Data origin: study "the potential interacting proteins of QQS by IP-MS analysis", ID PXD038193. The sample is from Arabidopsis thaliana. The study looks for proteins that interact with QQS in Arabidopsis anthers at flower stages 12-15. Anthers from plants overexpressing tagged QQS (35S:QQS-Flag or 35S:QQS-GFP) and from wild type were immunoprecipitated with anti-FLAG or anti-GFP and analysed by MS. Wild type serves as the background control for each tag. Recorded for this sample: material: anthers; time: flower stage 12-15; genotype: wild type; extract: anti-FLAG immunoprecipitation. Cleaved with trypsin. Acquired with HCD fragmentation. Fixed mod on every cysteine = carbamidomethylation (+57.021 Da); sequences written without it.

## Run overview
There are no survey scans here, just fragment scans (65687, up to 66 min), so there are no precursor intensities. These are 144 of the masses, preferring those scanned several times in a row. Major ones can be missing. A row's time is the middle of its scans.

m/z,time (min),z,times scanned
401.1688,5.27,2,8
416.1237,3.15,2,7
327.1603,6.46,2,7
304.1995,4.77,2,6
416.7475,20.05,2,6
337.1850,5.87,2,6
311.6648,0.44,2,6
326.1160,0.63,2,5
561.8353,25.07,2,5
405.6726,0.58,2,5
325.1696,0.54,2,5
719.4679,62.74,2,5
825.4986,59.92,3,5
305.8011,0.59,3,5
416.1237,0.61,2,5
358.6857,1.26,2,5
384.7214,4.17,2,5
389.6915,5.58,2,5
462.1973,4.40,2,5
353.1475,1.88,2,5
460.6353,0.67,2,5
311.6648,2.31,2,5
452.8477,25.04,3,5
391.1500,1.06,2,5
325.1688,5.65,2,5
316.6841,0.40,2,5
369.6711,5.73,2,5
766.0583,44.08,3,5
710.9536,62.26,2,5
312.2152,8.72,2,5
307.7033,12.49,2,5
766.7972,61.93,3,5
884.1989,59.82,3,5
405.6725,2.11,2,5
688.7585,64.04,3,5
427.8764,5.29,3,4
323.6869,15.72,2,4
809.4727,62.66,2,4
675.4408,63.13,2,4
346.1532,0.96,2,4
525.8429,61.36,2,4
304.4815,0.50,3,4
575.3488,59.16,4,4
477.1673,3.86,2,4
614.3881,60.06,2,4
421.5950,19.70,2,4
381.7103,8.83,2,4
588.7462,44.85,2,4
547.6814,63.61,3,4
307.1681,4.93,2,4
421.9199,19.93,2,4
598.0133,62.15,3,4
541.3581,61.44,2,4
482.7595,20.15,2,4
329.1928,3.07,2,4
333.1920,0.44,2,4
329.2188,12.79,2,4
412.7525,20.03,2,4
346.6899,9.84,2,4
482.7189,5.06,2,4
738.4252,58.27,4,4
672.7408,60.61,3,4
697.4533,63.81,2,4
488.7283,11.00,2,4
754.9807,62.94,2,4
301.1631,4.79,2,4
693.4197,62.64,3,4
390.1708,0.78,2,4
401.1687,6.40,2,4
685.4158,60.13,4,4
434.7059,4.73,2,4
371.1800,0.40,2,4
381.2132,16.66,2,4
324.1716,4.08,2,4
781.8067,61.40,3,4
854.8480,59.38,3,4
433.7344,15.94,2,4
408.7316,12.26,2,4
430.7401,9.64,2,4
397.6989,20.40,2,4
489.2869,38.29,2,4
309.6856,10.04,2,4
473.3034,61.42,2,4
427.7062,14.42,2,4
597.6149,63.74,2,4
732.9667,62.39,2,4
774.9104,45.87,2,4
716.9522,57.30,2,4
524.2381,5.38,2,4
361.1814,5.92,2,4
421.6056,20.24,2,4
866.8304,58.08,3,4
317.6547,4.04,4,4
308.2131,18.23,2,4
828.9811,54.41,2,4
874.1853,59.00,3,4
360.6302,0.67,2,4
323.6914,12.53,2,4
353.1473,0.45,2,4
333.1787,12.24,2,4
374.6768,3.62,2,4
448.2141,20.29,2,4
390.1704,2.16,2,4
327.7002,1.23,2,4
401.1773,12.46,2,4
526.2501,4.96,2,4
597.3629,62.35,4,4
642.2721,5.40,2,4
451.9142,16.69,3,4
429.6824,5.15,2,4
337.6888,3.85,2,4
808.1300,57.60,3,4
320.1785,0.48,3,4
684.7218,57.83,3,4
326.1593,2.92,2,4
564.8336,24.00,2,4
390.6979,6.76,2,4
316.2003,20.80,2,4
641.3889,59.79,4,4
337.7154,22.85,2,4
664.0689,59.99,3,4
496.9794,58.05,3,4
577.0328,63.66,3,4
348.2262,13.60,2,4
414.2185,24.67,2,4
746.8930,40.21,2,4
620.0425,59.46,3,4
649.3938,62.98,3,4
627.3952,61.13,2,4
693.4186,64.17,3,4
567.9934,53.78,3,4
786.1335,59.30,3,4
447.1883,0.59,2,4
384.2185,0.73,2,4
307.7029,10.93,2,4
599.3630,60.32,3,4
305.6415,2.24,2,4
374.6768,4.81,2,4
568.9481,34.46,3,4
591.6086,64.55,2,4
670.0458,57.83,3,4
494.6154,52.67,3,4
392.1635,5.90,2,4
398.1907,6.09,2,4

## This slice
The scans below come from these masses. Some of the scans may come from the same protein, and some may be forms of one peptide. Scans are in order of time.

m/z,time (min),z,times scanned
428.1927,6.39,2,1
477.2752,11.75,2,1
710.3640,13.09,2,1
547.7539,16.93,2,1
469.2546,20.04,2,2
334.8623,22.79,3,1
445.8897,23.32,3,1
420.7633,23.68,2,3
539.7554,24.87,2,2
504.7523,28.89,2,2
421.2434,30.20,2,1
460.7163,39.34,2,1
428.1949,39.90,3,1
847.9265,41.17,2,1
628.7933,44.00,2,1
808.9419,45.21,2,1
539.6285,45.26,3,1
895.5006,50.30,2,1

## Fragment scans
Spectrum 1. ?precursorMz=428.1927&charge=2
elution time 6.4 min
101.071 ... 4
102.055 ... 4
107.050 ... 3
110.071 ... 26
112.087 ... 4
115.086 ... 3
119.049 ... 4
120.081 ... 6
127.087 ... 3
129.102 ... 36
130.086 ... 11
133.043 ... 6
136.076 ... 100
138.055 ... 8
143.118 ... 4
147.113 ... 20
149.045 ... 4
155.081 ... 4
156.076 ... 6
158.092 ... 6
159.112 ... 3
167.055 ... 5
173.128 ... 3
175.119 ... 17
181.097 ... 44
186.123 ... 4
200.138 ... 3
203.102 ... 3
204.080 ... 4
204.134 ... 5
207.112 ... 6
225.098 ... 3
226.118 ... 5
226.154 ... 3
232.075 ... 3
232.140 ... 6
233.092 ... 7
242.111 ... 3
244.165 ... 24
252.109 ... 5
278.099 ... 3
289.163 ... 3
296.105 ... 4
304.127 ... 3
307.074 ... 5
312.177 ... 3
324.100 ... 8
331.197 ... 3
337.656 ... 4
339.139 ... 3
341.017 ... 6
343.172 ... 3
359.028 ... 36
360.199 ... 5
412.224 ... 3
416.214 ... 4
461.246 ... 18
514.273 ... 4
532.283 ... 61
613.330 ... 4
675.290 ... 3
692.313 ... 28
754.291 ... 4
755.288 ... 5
What each peak is: 175.119 = y1 +R | 232.140 = y2 +G | 360.199 = y3 +Q | 461.246 = y4 +T | 532.283 = y5 +A | 692.313 = y6 +C | 324.100 = b2 +YC | 158.092 = y1-NH3 | 343.172 = y3-NH3 | 514.273 = y5-H2O | 675.290 = y6-NH3 | 337.656 = y6-H2O²⁺ | 296.105 = a2 | 204.080 = internal CA-CO | 232.075 = internal CA | 101.071 = imm Q | 112.087 = imm R-NH3 | 133.043 = imm C(cam) | 136.076 = imm Y
Candidate peptides:
1. YCATQGR, 99%
Protein: Xyloglucan endotransglucosylase/hydrolase protein 4 (XTH4, Q39099)

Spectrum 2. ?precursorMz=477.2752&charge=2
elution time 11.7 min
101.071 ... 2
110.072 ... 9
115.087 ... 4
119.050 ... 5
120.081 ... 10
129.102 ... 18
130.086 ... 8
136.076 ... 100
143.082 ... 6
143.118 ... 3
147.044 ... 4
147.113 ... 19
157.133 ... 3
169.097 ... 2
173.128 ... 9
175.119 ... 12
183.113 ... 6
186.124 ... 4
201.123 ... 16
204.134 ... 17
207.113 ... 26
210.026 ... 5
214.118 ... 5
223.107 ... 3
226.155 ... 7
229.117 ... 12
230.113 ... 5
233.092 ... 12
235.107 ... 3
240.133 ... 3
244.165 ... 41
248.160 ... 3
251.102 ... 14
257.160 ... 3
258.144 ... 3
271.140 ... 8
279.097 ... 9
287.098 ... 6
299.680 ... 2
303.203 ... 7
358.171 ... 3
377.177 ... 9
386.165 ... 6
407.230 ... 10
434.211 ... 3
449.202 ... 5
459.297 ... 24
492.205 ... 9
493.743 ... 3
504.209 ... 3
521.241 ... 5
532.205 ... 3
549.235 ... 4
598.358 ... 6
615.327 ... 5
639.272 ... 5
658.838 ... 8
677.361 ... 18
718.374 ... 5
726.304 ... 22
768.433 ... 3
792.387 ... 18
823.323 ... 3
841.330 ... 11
What each peak is: 147.113 = y1 +K | 244.165 = y2 +P | 598.358 = y6 | 299.680 = y6²⁺ | 143.082 = b2 +AA | 214.118 = b3 +A | 129.102 = y1-H2O | 130.086 = y1-NH3 | 226.155 = y2-H2O | 115.087 = a2 | 186.124 = a3
Candidate peptides:
1. AAAAAPGLSPK, 99%
Protein: Calcium-dependent protein kinase 9 (CPK9, Q38868)

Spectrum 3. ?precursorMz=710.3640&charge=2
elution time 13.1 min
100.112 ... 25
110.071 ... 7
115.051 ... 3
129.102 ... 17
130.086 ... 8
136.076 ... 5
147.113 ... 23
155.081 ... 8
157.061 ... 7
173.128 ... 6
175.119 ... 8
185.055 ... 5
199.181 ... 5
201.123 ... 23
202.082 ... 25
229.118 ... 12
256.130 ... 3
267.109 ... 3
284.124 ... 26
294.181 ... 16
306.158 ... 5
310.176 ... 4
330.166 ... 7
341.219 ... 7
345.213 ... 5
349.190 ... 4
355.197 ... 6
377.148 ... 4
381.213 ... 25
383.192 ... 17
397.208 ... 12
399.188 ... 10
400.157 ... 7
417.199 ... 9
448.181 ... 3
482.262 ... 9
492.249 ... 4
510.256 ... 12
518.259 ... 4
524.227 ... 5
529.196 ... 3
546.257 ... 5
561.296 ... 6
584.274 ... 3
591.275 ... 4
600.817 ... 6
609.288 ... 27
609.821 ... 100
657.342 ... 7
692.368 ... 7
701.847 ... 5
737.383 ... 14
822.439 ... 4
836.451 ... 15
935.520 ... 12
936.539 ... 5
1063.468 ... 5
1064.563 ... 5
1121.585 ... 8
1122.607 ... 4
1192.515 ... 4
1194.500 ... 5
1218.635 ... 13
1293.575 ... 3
What each peak is: 147.113 = y1 +K | 310.176 = y2 +Y | 397.208 = y3 +S | 609.288 = y5 +PD | 737.383 = y6 +K | 836.451 = y7 +V | 935.520 = y8 +V | 1064.563 = y9 +E | 1121.585 = y10 +G | 561.296 = y10²⁺ | 1218.635 = y11 +P | 609.821 = y11²⁺ | 202.082 = b2 +SN | 129.102 = y1-H2O | 130.086 = y1-NH3 | 591.275 = y5-H2O | 600.817 = y11-H2O²⁺ | 185.055 = b2-NH3 | 701.847 = prec-NH3²⁺ | 155.081 = internal PG | 201.123 = internal EV-CO | 229.118 = internal EV | 284.124 = internal PGE | 383.192 = internal PGEV | 482.262 = internal PGEVV | 136.076 = imm Y
Candidate peptides:
1. SNPGEVVKPDSYK, 90%
Protein: Chaperone protein dnaJ 3 (ATJ3, Q94AW8)

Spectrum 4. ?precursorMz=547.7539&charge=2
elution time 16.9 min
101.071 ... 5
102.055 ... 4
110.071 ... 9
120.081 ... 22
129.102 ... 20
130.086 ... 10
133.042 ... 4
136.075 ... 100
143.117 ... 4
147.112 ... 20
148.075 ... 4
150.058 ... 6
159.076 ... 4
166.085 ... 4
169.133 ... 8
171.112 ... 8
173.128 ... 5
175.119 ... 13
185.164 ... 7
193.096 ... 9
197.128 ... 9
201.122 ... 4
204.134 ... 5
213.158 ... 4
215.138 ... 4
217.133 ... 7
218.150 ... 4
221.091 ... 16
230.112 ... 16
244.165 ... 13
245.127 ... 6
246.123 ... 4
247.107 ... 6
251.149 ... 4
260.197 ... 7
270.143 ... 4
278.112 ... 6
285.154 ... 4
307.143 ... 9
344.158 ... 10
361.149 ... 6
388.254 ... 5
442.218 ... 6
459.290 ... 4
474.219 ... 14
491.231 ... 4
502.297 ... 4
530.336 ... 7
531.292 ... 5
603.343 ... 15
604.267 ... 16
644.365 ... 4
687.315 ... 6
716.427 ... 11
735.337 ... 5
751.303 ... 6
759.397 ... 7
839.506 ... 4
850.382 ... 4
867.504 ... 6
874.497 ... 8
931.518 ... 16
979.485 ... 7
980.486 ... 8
What each peak is: 147.112 = y1 +K | 307.143 = y2 +C | 751.303 = y6 | 850.382 = y7 +V | 474.219 = y8²⁺ +P | 245.127 = b2 +FP | 491.231 = b4 +VM(ox) | 129.102 = y1-H2O | 130.086 = y1-NH3 | 687.315 = y6-CH4SO | 442.218 = y8-CH4SO²⁺ | 217.133 = a2 | 102.055 = imm E | 120.081 = imm F | 133.042 = imm C(cam)
Candidate peptides:
1. FPVM(ox)PAECK, 99%
Protein: Xyloglucan endotransglucosylase/hydrolase protein 4 (XTH4, Q39099)
Likely also present: IGYDNAAAVAK (2+), giving 171.112 = b2 | 218.150 = y2 | 388.254 = y4 | 459.290 = y5 | 759.397 = y8 | 979.485 = y10

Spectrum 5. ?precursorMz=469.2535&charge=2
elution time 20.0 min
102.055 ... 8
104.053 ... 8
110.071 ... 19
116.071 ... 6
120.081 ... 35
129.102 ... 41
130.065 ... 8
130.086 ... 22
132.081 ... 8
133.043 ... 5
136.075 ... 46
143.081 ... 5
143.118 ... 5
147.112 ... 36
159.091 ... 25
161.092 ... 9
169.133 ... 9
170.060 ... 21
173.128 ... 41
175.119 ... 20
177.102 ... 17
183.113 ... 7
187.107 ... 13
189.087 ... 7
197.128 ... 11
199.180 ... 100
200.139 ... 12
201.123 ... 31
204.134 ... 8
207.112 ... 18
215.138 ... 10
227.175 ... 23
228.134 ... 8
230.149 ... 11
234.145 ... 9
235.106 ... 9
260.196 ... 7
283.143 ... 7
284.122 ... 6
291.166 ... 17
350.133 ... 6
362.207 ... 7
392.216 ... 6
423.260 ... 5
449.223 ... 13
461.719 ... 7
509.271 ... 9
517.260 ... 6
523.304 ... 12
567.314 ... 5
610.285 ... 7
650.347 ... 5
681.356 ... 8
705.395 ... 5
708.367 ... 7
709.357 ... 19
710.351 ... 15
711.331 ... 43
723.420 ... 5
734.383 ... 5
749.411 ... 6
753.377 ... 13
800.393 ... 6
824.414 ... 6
What each peak is: 147.112 = y1 +K | 204.134 = y2 +G | 291.166 = y3 +S | 362.207 = y4 +A | 509.271 = y5 +F | 711.331 = y7 +SD | 824.414 = y8 +I | 227.175 = b2 +LI | 129.102 = y1-H2O | 130.086 = y1-NH3 | 187.107 = y2-NH3 | 199.180 = a2 | 350.133 = internal SDF | 120.081 = imm F
Candidate peptides:
1. LISDFASGK, 99%
Protein: Alpha/beta hydrolase domain-containing protein VTE7 (VTE7, Q84JL7)

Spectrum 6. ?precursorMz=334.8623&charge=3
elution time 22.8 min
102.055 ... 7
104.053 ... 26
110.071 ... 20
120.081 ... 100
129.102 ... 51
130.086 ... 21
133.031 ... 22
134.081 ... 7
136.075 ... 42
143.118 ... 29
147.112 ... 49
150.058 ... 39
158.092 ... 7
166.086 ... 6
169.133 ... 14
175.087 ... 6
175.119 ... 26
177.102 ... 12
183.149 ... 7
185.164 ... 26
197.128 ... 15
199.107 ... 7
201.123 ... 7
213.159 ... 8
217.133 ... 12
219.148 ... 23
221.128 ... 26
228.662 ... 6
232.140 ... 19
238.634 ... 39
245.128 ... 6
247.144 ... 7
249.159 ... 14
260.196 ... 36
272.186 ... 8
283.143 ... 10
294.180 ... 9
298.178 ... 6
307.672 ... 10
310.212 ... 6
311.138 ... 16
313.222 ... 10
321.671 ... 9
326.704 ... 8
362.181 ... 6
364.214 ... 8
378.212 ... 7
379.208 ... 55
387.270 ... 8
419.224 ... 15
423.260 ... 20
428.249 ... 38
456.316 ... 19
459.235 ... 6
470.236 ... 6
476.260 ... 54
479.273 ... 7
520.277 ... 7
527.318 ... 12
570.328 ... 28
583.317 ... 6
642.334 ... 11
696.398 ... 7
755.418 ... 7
What each peak is: 175.119 = y1 +R | 232.140 = y2 +G | 379.208 = y3 +F | 476.260 = y4 +P | 238.634 = y4²⁺ | 313.222 = b3 +KAI | 428.249 = b4 +D | 527.318 = b5 +V | 158.092 = y1-NH3 | 362.181 = y3-NH3 | 459.235 = y4-NH3 | 120.081 = imm F
Candidate peptides:
1. KAIDVPFGR, 99%
Protein: Xyloglucan endotransglucosylase/hydrolase protein 4 (XTH4, Q39099)

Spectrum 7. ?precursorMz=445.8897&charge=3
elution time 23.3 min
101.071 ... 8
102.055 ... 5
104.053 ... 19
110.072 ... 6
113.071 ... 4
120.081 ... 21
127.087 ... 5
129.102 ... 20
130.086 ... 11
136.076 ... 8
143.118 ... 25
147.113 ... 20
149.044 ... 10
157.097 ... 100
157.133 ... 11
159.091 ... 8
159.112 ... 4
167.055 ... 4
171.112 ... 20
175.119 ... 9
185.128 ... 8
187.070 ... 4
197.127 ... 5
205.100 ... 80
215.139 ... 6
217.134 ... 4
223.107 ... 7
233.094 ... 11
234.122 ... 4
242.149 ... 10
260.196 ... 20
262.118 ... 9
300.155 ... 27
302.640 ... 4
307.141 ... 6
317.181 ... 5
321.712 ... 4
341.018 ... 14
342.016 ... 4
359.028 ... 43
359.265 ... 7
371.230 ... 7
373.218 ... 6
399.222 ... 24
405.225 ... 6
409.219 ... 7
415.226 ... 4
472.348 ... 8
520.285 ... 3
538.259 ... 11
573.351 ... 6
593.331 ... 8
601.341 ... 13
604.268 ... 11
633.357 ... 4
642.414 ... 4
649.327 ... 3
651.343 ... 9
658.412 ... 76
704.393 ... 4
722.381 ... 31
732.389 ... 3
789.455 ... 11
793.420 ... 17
Relative to scan 4, this peptide measures about 241.15 Da heavier. Shared peaks include scan 4's y1 and y2. Moved by the same mass: scan 4's b4 to 732.389 (b6 here).
What each peak is: 147.113 = y1 +K | 307.141 = y2 +C | 604.268 = y5 +PAE | 302.640 = y5²⁺ | 405.225 = b3 +TRF | 601.341 = b5 +PV | 732.389 = b6 +M | 415.226 = b7²⁺ +P | 129.102 = y1-H2O | 130.086 = y1-NH3 | 573.351 = a5 | 704.393 = a6 | 102.055 = imm E | 104.053 = imm M | 120.081 = imm F
Candidate peptides:
1. TRFPVMPAECK, 90%
Protein: Xyloglucan endotransglucosylase/hydrolase protein 4 (XTH4, Q39099)

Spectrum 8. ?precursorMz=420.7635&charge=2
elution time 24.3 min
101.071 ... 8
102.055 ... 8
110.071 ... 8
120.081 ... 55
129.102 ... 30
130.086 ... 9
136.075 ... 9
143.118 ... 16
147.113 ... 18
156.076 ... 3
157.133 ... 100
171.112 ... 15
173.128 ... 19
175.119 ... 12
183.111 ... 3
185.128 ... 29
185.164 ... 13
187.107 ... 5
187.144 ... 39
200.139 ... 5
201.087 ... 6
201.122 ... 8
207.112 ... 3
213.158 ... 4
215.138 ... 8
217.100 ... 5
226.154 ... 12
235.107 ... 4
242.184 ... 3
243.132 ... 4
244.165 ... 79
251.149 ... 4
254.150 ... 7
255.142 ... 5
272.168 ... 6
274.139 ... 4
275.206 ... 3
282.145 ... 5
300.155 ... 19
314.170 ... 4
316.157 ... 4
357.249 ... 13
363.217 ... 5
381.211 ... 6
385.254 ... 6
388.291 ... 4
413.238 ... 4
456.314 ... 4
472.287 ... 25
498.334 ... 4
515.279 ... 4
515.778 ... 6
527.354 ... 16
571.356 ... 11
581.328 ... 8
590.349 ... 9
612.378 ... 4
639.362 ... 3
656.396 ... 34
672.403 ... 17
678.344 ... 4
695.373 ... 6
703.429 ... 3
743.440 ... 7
What each peak is: 147.113 = y1 +K | 244.165 = y2 +P | 357.249 = y3 +L | 456.314 = y4 +V | 527.354 = y5 +A | 656.396 = y6 +E | 185.128 = b2 +AI | 314.170 = b3 +E | 129.102 = y1-H2O | 130.086 = y1-NH3 | 226.154 = y2-H2O | 157.133 = a2 | 282.145 = internal EAV-H2O | 300.155 = internal EAV | 413.238 = internal IEAV | 102.055 = imm E
Candidate peptides:
1. AIEAVLPK, 50%
2. ALEAVLPK, 50%
The sequence fits with Ile and with Leu.
Protein: Chaperone protein dnaJ 3 (ATJ3, Q94AW8) (or a close relative)

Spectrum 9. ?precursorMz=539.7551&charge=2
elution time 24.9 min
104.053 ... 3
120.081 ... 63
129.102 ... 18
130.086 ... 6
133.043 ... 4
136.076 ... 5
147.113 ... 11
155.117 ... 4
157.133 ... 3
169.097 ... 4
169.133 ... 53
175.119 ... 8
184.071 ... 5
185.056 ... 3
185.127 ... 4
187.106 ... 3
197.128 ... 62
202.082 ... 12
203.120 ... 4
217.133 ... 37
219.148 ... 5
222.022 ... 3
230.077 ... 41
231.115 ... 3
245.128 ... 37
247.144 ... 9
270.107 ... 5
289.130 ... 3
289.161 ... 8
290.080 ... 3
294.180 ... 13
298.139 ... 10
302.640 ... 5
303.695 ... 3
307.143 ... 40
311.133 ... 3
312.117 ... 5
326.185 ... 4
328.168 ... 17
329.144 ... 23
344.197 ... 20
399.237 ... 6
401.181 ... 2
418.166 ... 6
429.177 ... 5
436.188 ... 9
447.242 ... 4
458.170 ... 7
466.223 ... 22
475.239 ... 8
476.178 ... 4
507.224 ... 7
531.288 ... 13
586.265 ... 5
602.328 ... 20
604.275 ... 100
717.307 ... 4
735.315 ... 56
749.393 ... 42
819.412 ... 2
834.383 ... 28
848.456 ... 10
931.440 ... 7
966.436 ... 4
Relative to scan 4, the neutral mass is about 16.00 Da lighter. The peaks in common include scan 4's b2, y1 and y2. Moved by the same mass, divided by the ion's charge: that scan's b4 to 475.239, y6 to 735.315, y7 to 834.383, y8²⁺ to 466.223.
What each peak is: 147.113 = y1 +K | 307.143 = y2 +C | 436.188 = y3 +E | 507.224 = y4 +A | 604.275 = y5 +P | 302.640 = y5²⁺ | 735.315 = y6 +M | 834.383 = y7 +V | 931.440 = y8 +P | 466.223 = y8²⁺ | 245.128 = b2 +FP | 344.197 = b3 +V | 475.239 = b4 +M | 129.102 = y1-H2O | 130.086 = y1-NH3 | 289.130 = y2-H2O | 586.265 = y5-H2O | 717.307 = y6-H2O | 326.185 = b3-H2O | 217.133 = a2 | 447.242 = a4 | 169.097 = internal PA | 169.133 = internal PV-CO | 197.128 = internal PV | 203.120 = internal VM-CO | 231.115 = internal VM | 290.080 = internal EC | 298.139 = internal PAE | 328.168 = internal PVM | 429.177 = internal MPAE | 458.170 = internal PAEC | 104.053 = imm M | 120.081 = imm F | 133.043 = imm C(cam)
Candidate peptides:
1. FPVMPAECK, 99%
Protein: Xyloglucan endotransglucosylase/hydrolase protein 4 (XTH4, Q39099)

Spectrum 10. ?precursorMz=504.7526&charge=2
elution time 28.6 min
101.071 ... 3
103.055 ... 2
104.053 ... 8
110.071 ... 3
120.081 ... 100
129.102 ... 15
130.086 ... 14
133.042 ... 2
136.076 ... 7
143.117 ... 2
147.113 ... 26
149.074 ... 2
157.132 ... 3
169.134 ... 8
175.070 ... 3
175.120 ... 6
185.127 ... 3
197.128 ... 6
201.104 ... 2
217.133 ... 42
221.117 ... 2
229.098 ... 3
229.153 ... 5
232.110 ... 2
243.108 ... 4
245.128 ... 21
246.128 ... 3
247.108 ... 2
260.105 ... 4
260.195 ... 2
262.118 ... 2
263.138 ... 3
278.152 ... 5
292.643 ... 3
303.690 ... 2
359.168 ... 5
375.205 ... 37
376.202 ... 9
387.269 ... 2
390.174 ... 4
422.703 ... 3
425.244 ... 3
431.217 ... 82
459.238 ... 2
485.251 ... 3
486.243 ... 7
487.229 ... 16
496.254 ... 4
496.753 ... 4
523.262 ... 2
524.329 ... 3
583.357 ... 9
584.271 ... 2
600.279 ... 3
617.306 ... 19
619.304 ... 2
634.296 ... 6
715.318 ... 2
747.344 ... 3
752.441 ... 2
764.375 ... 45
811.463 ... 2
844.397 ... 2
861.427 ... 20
What each peak is: 147.113 = y1 +K | 278.152 = y2 +M | 375.205 = y3 +P | 617.306 = y5 +NQ | 764.375 = y6 +F | 861.427 = y7 +P | 431.217 = y7²⁺ | 245.128 = b2 +FP | 634.296 = b5 +FNQ | 129.102 = y1-H2O | 130.086 = y1-NH3 | 485.251 = y4-H2O | 600.279 = y5-NH3 | 747.344 = y6-NH3 | 422.703 = y7-NH3²⁺ | 217.133 = a2 | 201.104 = internal PM-CO | 229.098 = internal PM | 243.108 = internal NQ | 262.118 = internal FN | 359.168 = internal PFN | 390.174 = internal FNQ | 487.229 = internal PFNQ | 715.318 = internal PFNQPM | 101.071 = imm Q | 104.053 = imm M | 120.081 = imm F
Candidate peptides:
1. FPFNQPMK, 99%
Protein: Xyloglucan endotransglucosylase/hydrolase protein 4 (XTH4, Q39099) (or a close relative)

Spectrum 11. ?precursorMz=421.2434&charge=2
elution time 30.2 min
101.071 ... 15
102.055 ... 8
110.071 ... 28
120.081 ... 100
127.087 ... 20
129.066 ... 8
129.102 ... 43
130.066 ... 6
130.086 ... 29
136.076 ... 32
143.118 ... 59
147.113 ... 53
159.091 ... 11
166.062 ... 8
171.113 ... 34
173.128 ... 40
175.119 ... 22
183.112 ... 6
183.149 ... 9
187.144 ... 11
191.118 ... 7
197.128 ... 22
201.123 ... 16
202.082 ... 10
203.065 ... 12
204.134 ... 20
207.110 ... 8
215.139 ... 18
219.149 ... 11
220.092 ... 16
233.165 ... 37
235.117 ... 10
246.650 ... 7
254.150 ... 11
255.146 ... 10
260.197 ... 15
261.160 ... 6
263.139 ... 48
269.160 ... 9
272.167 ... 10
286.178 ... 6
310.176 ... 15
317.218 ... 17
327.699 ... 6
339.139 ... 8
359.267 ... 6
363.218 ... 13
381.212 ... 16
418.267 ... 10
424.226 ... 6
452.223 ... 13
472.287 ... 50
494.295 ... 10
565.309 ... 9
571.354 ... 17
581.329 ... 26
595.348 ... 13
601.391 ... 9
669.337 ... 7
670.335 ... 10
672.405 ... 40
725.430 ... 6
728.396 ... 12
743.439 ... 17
What each peak is: 147.113 = y1 +K | 204.134 = y2 +G | 317.218 = y3 +L | 418.267 = y4 +T | 581.329 = y5 +Y | 728.396 = y6 +F | 261.160 = b2 +LF | 424.226 = b3 +Y | 129.102 = y1-H2O | 130.086 = y1-NH3 | 201.123 = y4-NH3²⁺ | 233.165 = a2 | 120.081 = imm F | 136.076 = imm Y
Candidate peptides:
1. LFYTLGK, 99%
Protein: Calcium-dependent protein kinase 9 (CPK9, Q38868)

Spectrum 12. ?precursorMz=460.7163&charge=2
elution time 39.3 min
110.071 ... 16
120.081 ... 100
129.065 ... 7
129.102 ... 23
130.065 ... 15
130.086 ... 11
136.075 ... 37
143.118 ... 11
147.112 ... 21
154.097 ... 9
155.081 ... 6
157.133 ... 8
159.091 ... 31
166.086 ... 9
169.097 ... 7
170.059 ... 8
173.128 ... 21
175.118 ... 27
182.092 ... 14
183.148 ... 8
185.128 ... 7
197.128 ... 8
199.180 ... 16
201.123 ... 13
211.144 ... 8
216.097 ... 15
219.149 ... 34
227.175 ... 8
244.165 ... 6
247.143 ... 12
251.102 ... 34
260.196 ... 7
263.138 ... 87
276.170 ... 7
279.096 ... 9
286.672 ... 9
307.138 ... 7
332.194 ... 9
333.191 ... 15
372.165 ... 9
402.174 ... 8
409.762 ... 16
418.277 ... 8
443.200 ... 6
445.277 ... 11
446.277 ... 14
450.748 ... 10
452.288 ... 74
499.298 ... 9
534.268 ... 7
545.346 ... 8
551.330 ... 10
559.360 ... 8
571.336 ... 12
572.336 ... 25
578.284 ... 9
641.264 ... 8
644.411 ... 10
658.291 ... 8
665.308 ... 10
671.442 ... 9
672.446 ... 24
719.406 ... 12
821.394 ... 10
What each peak is: 166.086 = y1 +F | 263.138 = y2 +P | 216.097 = b2 +TN | 402.174 = b3 +W | 658.291 = b6 +ANA | 641.264 = b6-NH3 | 372.165 = internal NWA | 443.200 = internal WANA | 120.081 = imm F | 159.091 = imm W
Candidate peptides:
1. TNWANAPF, 95%
Protein: Xyloglucan endotransglucosylase/hydrolase protein 4 (XTH4, Q39099)

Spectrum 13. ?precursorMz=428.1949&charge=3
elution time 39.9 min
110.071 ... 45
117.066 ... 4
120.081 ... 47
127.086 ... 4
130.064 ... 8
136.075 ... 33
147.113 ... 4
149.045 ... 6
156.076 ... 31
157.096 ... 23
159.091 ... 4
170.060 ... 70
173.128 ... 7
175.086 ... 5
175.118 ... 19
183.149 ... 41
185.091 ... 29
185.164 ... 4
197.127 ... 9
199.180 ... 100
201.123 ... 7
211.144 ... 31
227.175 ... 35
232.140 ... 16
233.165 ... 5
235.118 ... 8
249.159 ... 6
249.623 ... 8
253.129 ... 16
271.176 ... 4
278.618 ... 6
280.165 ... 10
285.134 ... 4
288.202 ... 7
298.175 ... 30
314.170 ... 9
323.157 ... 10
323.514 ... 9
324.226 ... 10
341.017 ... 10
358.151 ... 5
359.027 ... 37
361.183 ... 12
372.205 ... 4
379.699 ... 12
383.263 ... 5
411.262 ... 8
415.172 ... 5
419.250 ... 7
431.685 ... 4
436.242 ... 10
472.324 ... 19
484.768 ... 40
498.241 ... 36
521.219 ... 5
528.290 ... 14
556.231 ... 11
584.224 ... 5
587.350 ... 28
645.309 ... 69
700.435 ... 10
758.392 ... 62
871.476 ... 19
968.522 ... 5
What each peak is: 156.076 = y1 +H | 521.219 = y4 +FSM | 358.151 = y6²⁺ +GH | 431.685 = y7²⁺ +F | 117.066 = a2 | 110.071 = imm H | 120.081 = imm F | 136.075 = imm Y
Candidate peptides:
1. GSYLFGHFSMH, 40%
2. something unlisted, 60%
Protein: Xyloglucan endotransglucosylase/hydrolase protein 4 (XTH4, Q39099) (or a close relative), if the peptide is right

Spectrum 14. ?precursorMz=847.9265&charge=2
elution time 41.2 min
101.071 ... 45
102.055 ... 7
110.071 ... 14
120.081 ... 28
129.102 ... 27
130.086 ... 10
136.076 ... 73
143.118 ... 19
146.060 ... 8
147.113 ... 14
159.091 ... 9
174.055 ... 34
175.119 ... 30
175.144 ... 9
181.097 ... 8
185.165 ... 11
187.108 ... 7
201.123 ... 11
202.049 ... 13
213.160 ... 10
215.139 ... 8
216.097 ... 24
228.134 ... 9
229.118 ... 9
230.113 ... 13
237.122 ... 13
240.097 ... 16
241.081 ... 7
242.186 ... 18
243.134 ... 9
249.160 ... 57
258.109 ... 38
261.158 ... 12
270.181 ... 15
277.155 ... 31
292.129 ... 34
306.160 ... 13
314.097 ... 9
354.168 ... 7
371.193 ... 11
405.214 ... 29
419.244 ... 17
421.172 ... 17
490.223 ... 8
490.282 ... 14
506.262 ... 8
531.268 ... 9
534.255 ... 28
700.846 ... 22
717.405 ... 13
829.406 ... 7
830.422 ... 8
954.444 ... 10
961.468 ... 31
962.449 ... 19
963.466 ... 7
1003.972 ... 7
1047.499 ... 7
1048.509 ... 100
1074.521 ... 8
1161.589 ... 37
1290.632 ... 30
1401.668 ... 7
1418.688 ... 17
What each peak is: 175.119 = y1 +R | 306.160 = y2 +M | 419.244 = y3 +L | 490.282 = y4 +A | 717.405 = y6 +NL | 961.468 = y8 +DE | 1048.509 = y9 +S | 1161.589 = y10 +I | 1290.632 = y11 +E | 1418.688 = y12 +Q | 277.155 = b2 +IY | 405.214 = b3 +Q | 534.255 = b4 +E | 1401.668 = y12-NH3 | 700.846 = y12-H2O²⁺ | 249.160 = a2 | 506.262 = a4 | 201.123 = internal IS | 215.139 = internal EI-CO | 228.134 = internal NL | 230.113 = internal QE-CO | 240.097 = internal QE-H2O | 243.134 = internal EI | 258.109 = internal QE | 292.129 = internal YQ | 371.193 = internal QEI | 421.172 = internal YQE | 101.071 = imm Q | 102.055 = imm E | 136.076 = imm Y
Candidate peptides:
1. IYQEISDENLALMR, 99%
Protein: hypothetical protein (AT9943_LOCUS19608, A0A7G2F8W7)

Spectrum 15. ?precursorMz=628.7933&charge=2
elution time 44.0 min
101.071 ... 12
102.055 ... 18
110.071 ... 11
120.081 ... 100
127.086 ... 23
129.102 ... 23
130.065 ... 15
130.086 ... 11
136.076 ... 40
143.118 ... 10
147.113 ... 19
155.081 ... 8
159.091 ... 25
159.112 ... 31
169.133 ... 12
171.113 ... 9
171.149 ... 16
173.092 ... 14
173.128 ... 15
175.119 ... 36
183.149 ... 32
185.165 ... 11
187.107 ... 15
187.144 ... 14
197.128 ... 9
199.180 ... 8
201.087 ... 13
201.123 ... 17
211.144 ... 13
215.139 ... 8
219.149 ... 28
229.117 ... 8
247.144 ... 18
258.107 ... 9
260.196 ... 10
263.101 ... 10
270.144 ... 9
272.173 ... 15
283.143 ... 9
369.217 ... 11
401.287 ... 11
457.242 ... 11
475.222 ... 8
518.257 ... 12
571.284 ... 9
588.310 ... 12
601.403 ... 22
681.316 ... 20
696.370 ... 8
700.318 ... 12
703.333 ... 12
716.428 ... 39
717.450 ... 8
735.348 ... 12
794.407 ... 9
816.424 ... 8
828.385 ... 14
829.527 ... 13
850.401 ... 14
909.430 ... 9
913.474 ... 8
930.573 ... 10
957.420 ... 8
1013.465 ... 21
What each peak is: 175.119 = y1 +R | 518.257 = y4 +DLD | 681.316 = y5 +Y | 794.407 = y6 +L | 909.430 = y7 +D | 201.087 = b2 +EA | 102.055 = a1 | 173.092 = a2 | 120.081 = imm F | 136.076 = imm Y
Candidate peptides:
1. EAFDLYDLDR, 99%
Protein: Probable calcium-binding protein CML23 (CML23, Q9C8Y1)
Likely also present: TTRPDEQETLDSLLIR (3+), giving 401.287 = y3 | 571.284 = b5 | 601.403 = y5 | 716.428 = y6 | 828.385 = b7

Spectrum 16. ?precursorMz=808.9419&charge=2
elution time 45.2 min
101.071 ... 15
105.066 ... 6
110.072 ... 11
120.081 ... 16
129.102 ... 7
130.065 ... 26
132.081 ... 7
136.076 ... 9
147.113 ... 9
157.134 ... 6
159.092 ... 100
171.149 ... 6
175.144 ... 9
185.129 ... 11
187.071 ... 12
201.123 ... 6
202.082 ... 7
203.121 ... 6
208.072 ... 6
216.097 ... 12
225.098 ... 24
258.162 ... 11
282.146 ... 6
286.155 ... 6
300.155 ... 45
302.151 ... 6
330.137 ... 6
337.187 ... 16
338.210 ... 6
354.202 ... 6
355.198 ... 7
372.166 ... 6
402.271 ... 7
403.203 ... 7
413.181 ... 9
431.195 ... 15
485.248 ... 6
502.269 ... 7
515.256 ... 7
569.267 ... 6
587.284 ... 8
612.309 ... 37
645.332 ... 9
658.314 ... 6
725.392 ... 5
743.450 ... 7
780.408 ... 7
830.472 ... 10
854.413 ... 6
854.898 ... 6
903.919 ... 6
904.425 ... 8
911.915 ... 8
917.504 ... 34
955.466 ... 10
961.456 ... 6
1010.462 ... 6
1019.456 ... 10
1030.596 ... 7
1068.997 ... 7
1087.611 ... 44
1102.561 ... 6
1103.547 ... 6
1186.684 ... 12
What each peak is: 147.113 = y1 +K | 402.271 = y4 +AAI | 830.472 = y10 | 917.504 = y11 +S | 1030.596 = y12 +I | 1087.611 = y13 +G | 1186.684 = y14 +V | 187.071 = b2 +EG | 300.155 = b3 +L | 431.195 = b4 +M | 587.284 = b6 +VG | 129.102 = y1-H2O | 282.146 = b3-H2O | 413.181 = b4-H2O | 403.203 = a4 | 216.097 = internal SGA | 302.151 = internal GLM
Candidate peptides:
1. EGLMVGISSGAAAAAAIK, 99%
Protein: Cysteine synthase, mitochondrial (OASC, Q43725)

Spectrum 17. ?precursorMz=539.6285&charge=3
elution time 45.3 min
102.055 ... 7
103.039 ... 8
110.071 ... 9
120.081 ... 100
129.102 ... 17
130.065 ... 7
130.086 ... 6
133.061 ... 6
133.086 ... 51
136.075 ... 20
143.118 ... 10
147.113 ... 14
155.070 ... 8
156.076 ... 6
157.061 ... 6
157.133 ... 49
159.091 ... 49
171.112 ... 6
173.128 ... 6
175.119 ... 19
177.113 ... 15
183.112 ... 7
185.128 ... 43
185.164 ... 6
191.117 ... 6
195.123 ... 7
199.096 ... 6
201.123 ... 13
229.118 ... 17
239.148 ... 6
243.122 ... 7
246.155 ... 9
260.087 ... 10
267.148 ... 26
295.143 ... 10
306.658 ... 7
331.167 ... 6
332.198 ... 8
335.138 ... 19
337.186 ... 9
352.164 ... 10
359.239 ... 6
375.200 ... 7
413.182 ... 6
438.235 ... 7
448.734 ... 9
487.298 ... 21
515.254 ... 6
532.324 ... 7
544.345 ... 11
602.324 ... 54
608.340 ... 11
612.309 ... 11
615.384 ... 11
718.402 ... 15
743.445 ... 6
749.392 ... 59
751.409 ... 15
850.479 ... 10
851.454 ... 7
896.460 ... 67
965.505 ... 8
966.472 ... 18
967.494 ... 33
What each peak is: 147.113 = y1 +K | 544.345 = y6 | 615.384 = y7 +A | 743.445 = y9 +GA | 129.102 = y1-H2O | 130.086 = y1-NH3 | 413.182 = b4-H2O | 102.055 = a1
Candidate peptides:
1. EGLMVGISSGAAAAAAIK, 60%
2. something unlisted, 40%
Protein: Cysteine synthase, mitochondrial (OASC, Q43725), if the peptide is right

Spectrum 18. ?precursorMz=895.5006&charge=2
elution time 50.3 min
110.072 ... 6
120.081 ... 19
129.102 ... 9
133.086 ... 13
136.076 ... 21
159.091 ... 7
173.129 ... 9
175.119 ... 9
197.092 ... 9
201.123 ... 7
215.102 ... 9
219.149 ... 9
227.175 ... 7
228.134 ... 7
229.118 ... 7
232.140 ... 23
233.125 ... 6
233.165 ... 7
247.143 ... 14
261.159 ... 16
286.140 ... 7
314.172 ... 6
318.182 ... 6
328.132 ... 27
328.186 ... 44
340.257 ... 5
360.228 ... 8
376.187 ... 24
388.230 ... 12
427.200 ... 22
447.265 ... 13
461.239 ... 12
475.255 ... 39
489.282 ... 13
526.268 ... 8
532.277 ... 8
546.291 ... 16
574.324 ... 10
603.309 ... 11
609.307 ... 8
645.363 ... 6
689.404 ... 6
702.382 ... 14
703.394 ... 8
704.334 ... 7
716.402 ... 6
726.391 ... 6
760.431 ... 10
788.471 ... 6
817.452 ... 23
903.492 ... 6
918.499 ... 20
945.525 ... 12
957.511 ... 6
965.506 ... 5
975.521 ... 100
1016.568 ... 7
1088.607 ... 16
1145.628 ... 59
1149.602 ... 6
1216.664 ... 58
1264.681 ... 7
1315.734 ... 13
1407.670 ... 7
What each peak is: 175.119 = y1 +R | 232.140 = y2 +G | 388.230 = y4 +GV | 489.282 = y5 +T | 760.431 = y8 +GTI | 817.452 = y9 +G | 918.499 = y10 +T | 975.521 = y11 +G | 1088.607 = y12 +I | 1145.628 = y13 +G | 1216.664 = y14 +A | 1315.734 = y15 +V | 215.102 = b2 +VD | 328.186 = b3 +I | 475.255 = b4 +F | 574.324 = b5 +V | 645.363 = b6 +A | 702.382 = b7 +G | 957.511 = y11-H2O | 197.092 = b2-H2O | 201.123 = internal DI-CO | 219.149 = internal FV-CO | 228.134 = internal VAG | 229.118 = internal DI | 233.165 = internal IF-CO | 247.143 = internal FV | 261.159 = internal IF | 318.182 = internal FVA | 360.228 = internal IFV | 376.187 = internal DIF | 120.081 = imm F
Candidate peptides:
1. VDIFVAGIGTGGTITGVGR, 90%
Protein: Cysteine synthase, mitochondrial (OASC, Q43725)

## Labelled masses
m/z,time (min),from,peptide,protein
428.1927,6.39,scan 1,YCATQGR,XTH4
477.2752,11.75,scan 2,AAAAAPGLSPK,CPK9
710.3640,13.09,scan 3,SNPGEVVKPDSYK,ATJ3
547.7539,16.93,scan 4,FPVM(ox)PAECK,XTH4
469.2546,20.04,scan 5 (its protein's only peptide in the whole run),LISDFASGK,VTE7 (rests on one peptide)
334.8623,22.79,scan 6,KAIDVPFGR,XTH4
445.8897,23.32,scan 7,TRFPVMPAECK,XTH4
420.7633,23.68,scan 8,AIEAVLPK (I or L uncertain),ATJ3 (or a close relative)
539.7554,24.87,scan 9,FPVMPAECK,XTH4
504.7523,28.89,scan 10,FPFNQPMK,XTH4 (or a close relative)
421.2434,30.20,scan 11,LFYTLGK,CPK9
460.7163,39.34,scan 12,TNWANAPF,XTH4
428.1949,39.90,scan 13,GSYLFGHFSMH (only a guess),"XTH4 (or a close relative), if the peptide is right"
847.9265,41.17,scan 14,IYQEISDENLALMR,hypothetical protein (A0A7G2F8W7)
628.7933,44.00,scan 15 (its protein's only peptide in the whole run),EAFDLYDLDR,CML23 (rests on one peptide)
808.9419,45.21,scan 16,EGLMVGISSGAAAAAAIK,OASC
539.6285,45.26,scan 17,EGLMVGISSGAAAAAAIK (uncertain),"OASC, if the peptide is right"
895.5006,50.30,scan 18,VDIFVAGIGTGGTITGVGR,OASC

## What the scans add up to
- Scans 1, 4, 6, 7, 9, 10 and 12: 6 peptides of Xyloglucan endotransglucosylase/hydrolase protein 4 (XTH4, Q39099). These scans cover residues 29-37, 185-192, 212-219, 239-245 and 281-291 of its 296 residues. 1 of the peptides could also come from a close relative. Scan 13 may belong here too.
- Scans 2 and 11: 2 peptides of Calcium-dependent protein kinase 9 (CPK9, Q38868). These scans cover residues 61-71 and 89-95 of its 541 residues.
- Scans 3 and 8: 2 peptides of Chaperone protein dnaJ 3 (ATJ3, Q94AW8). These scans cover residues 303-315 and 353-360 of its 420 residues. 1 of the peptides could also come from a close relative.
- Scans 16 and 18: 2 peptides of Cysteine synthase, mitochondrial (OASC, Q43725). These scans cover residues 281-299 and 370-387 of its 430 residues. Scan 17 may belong here too.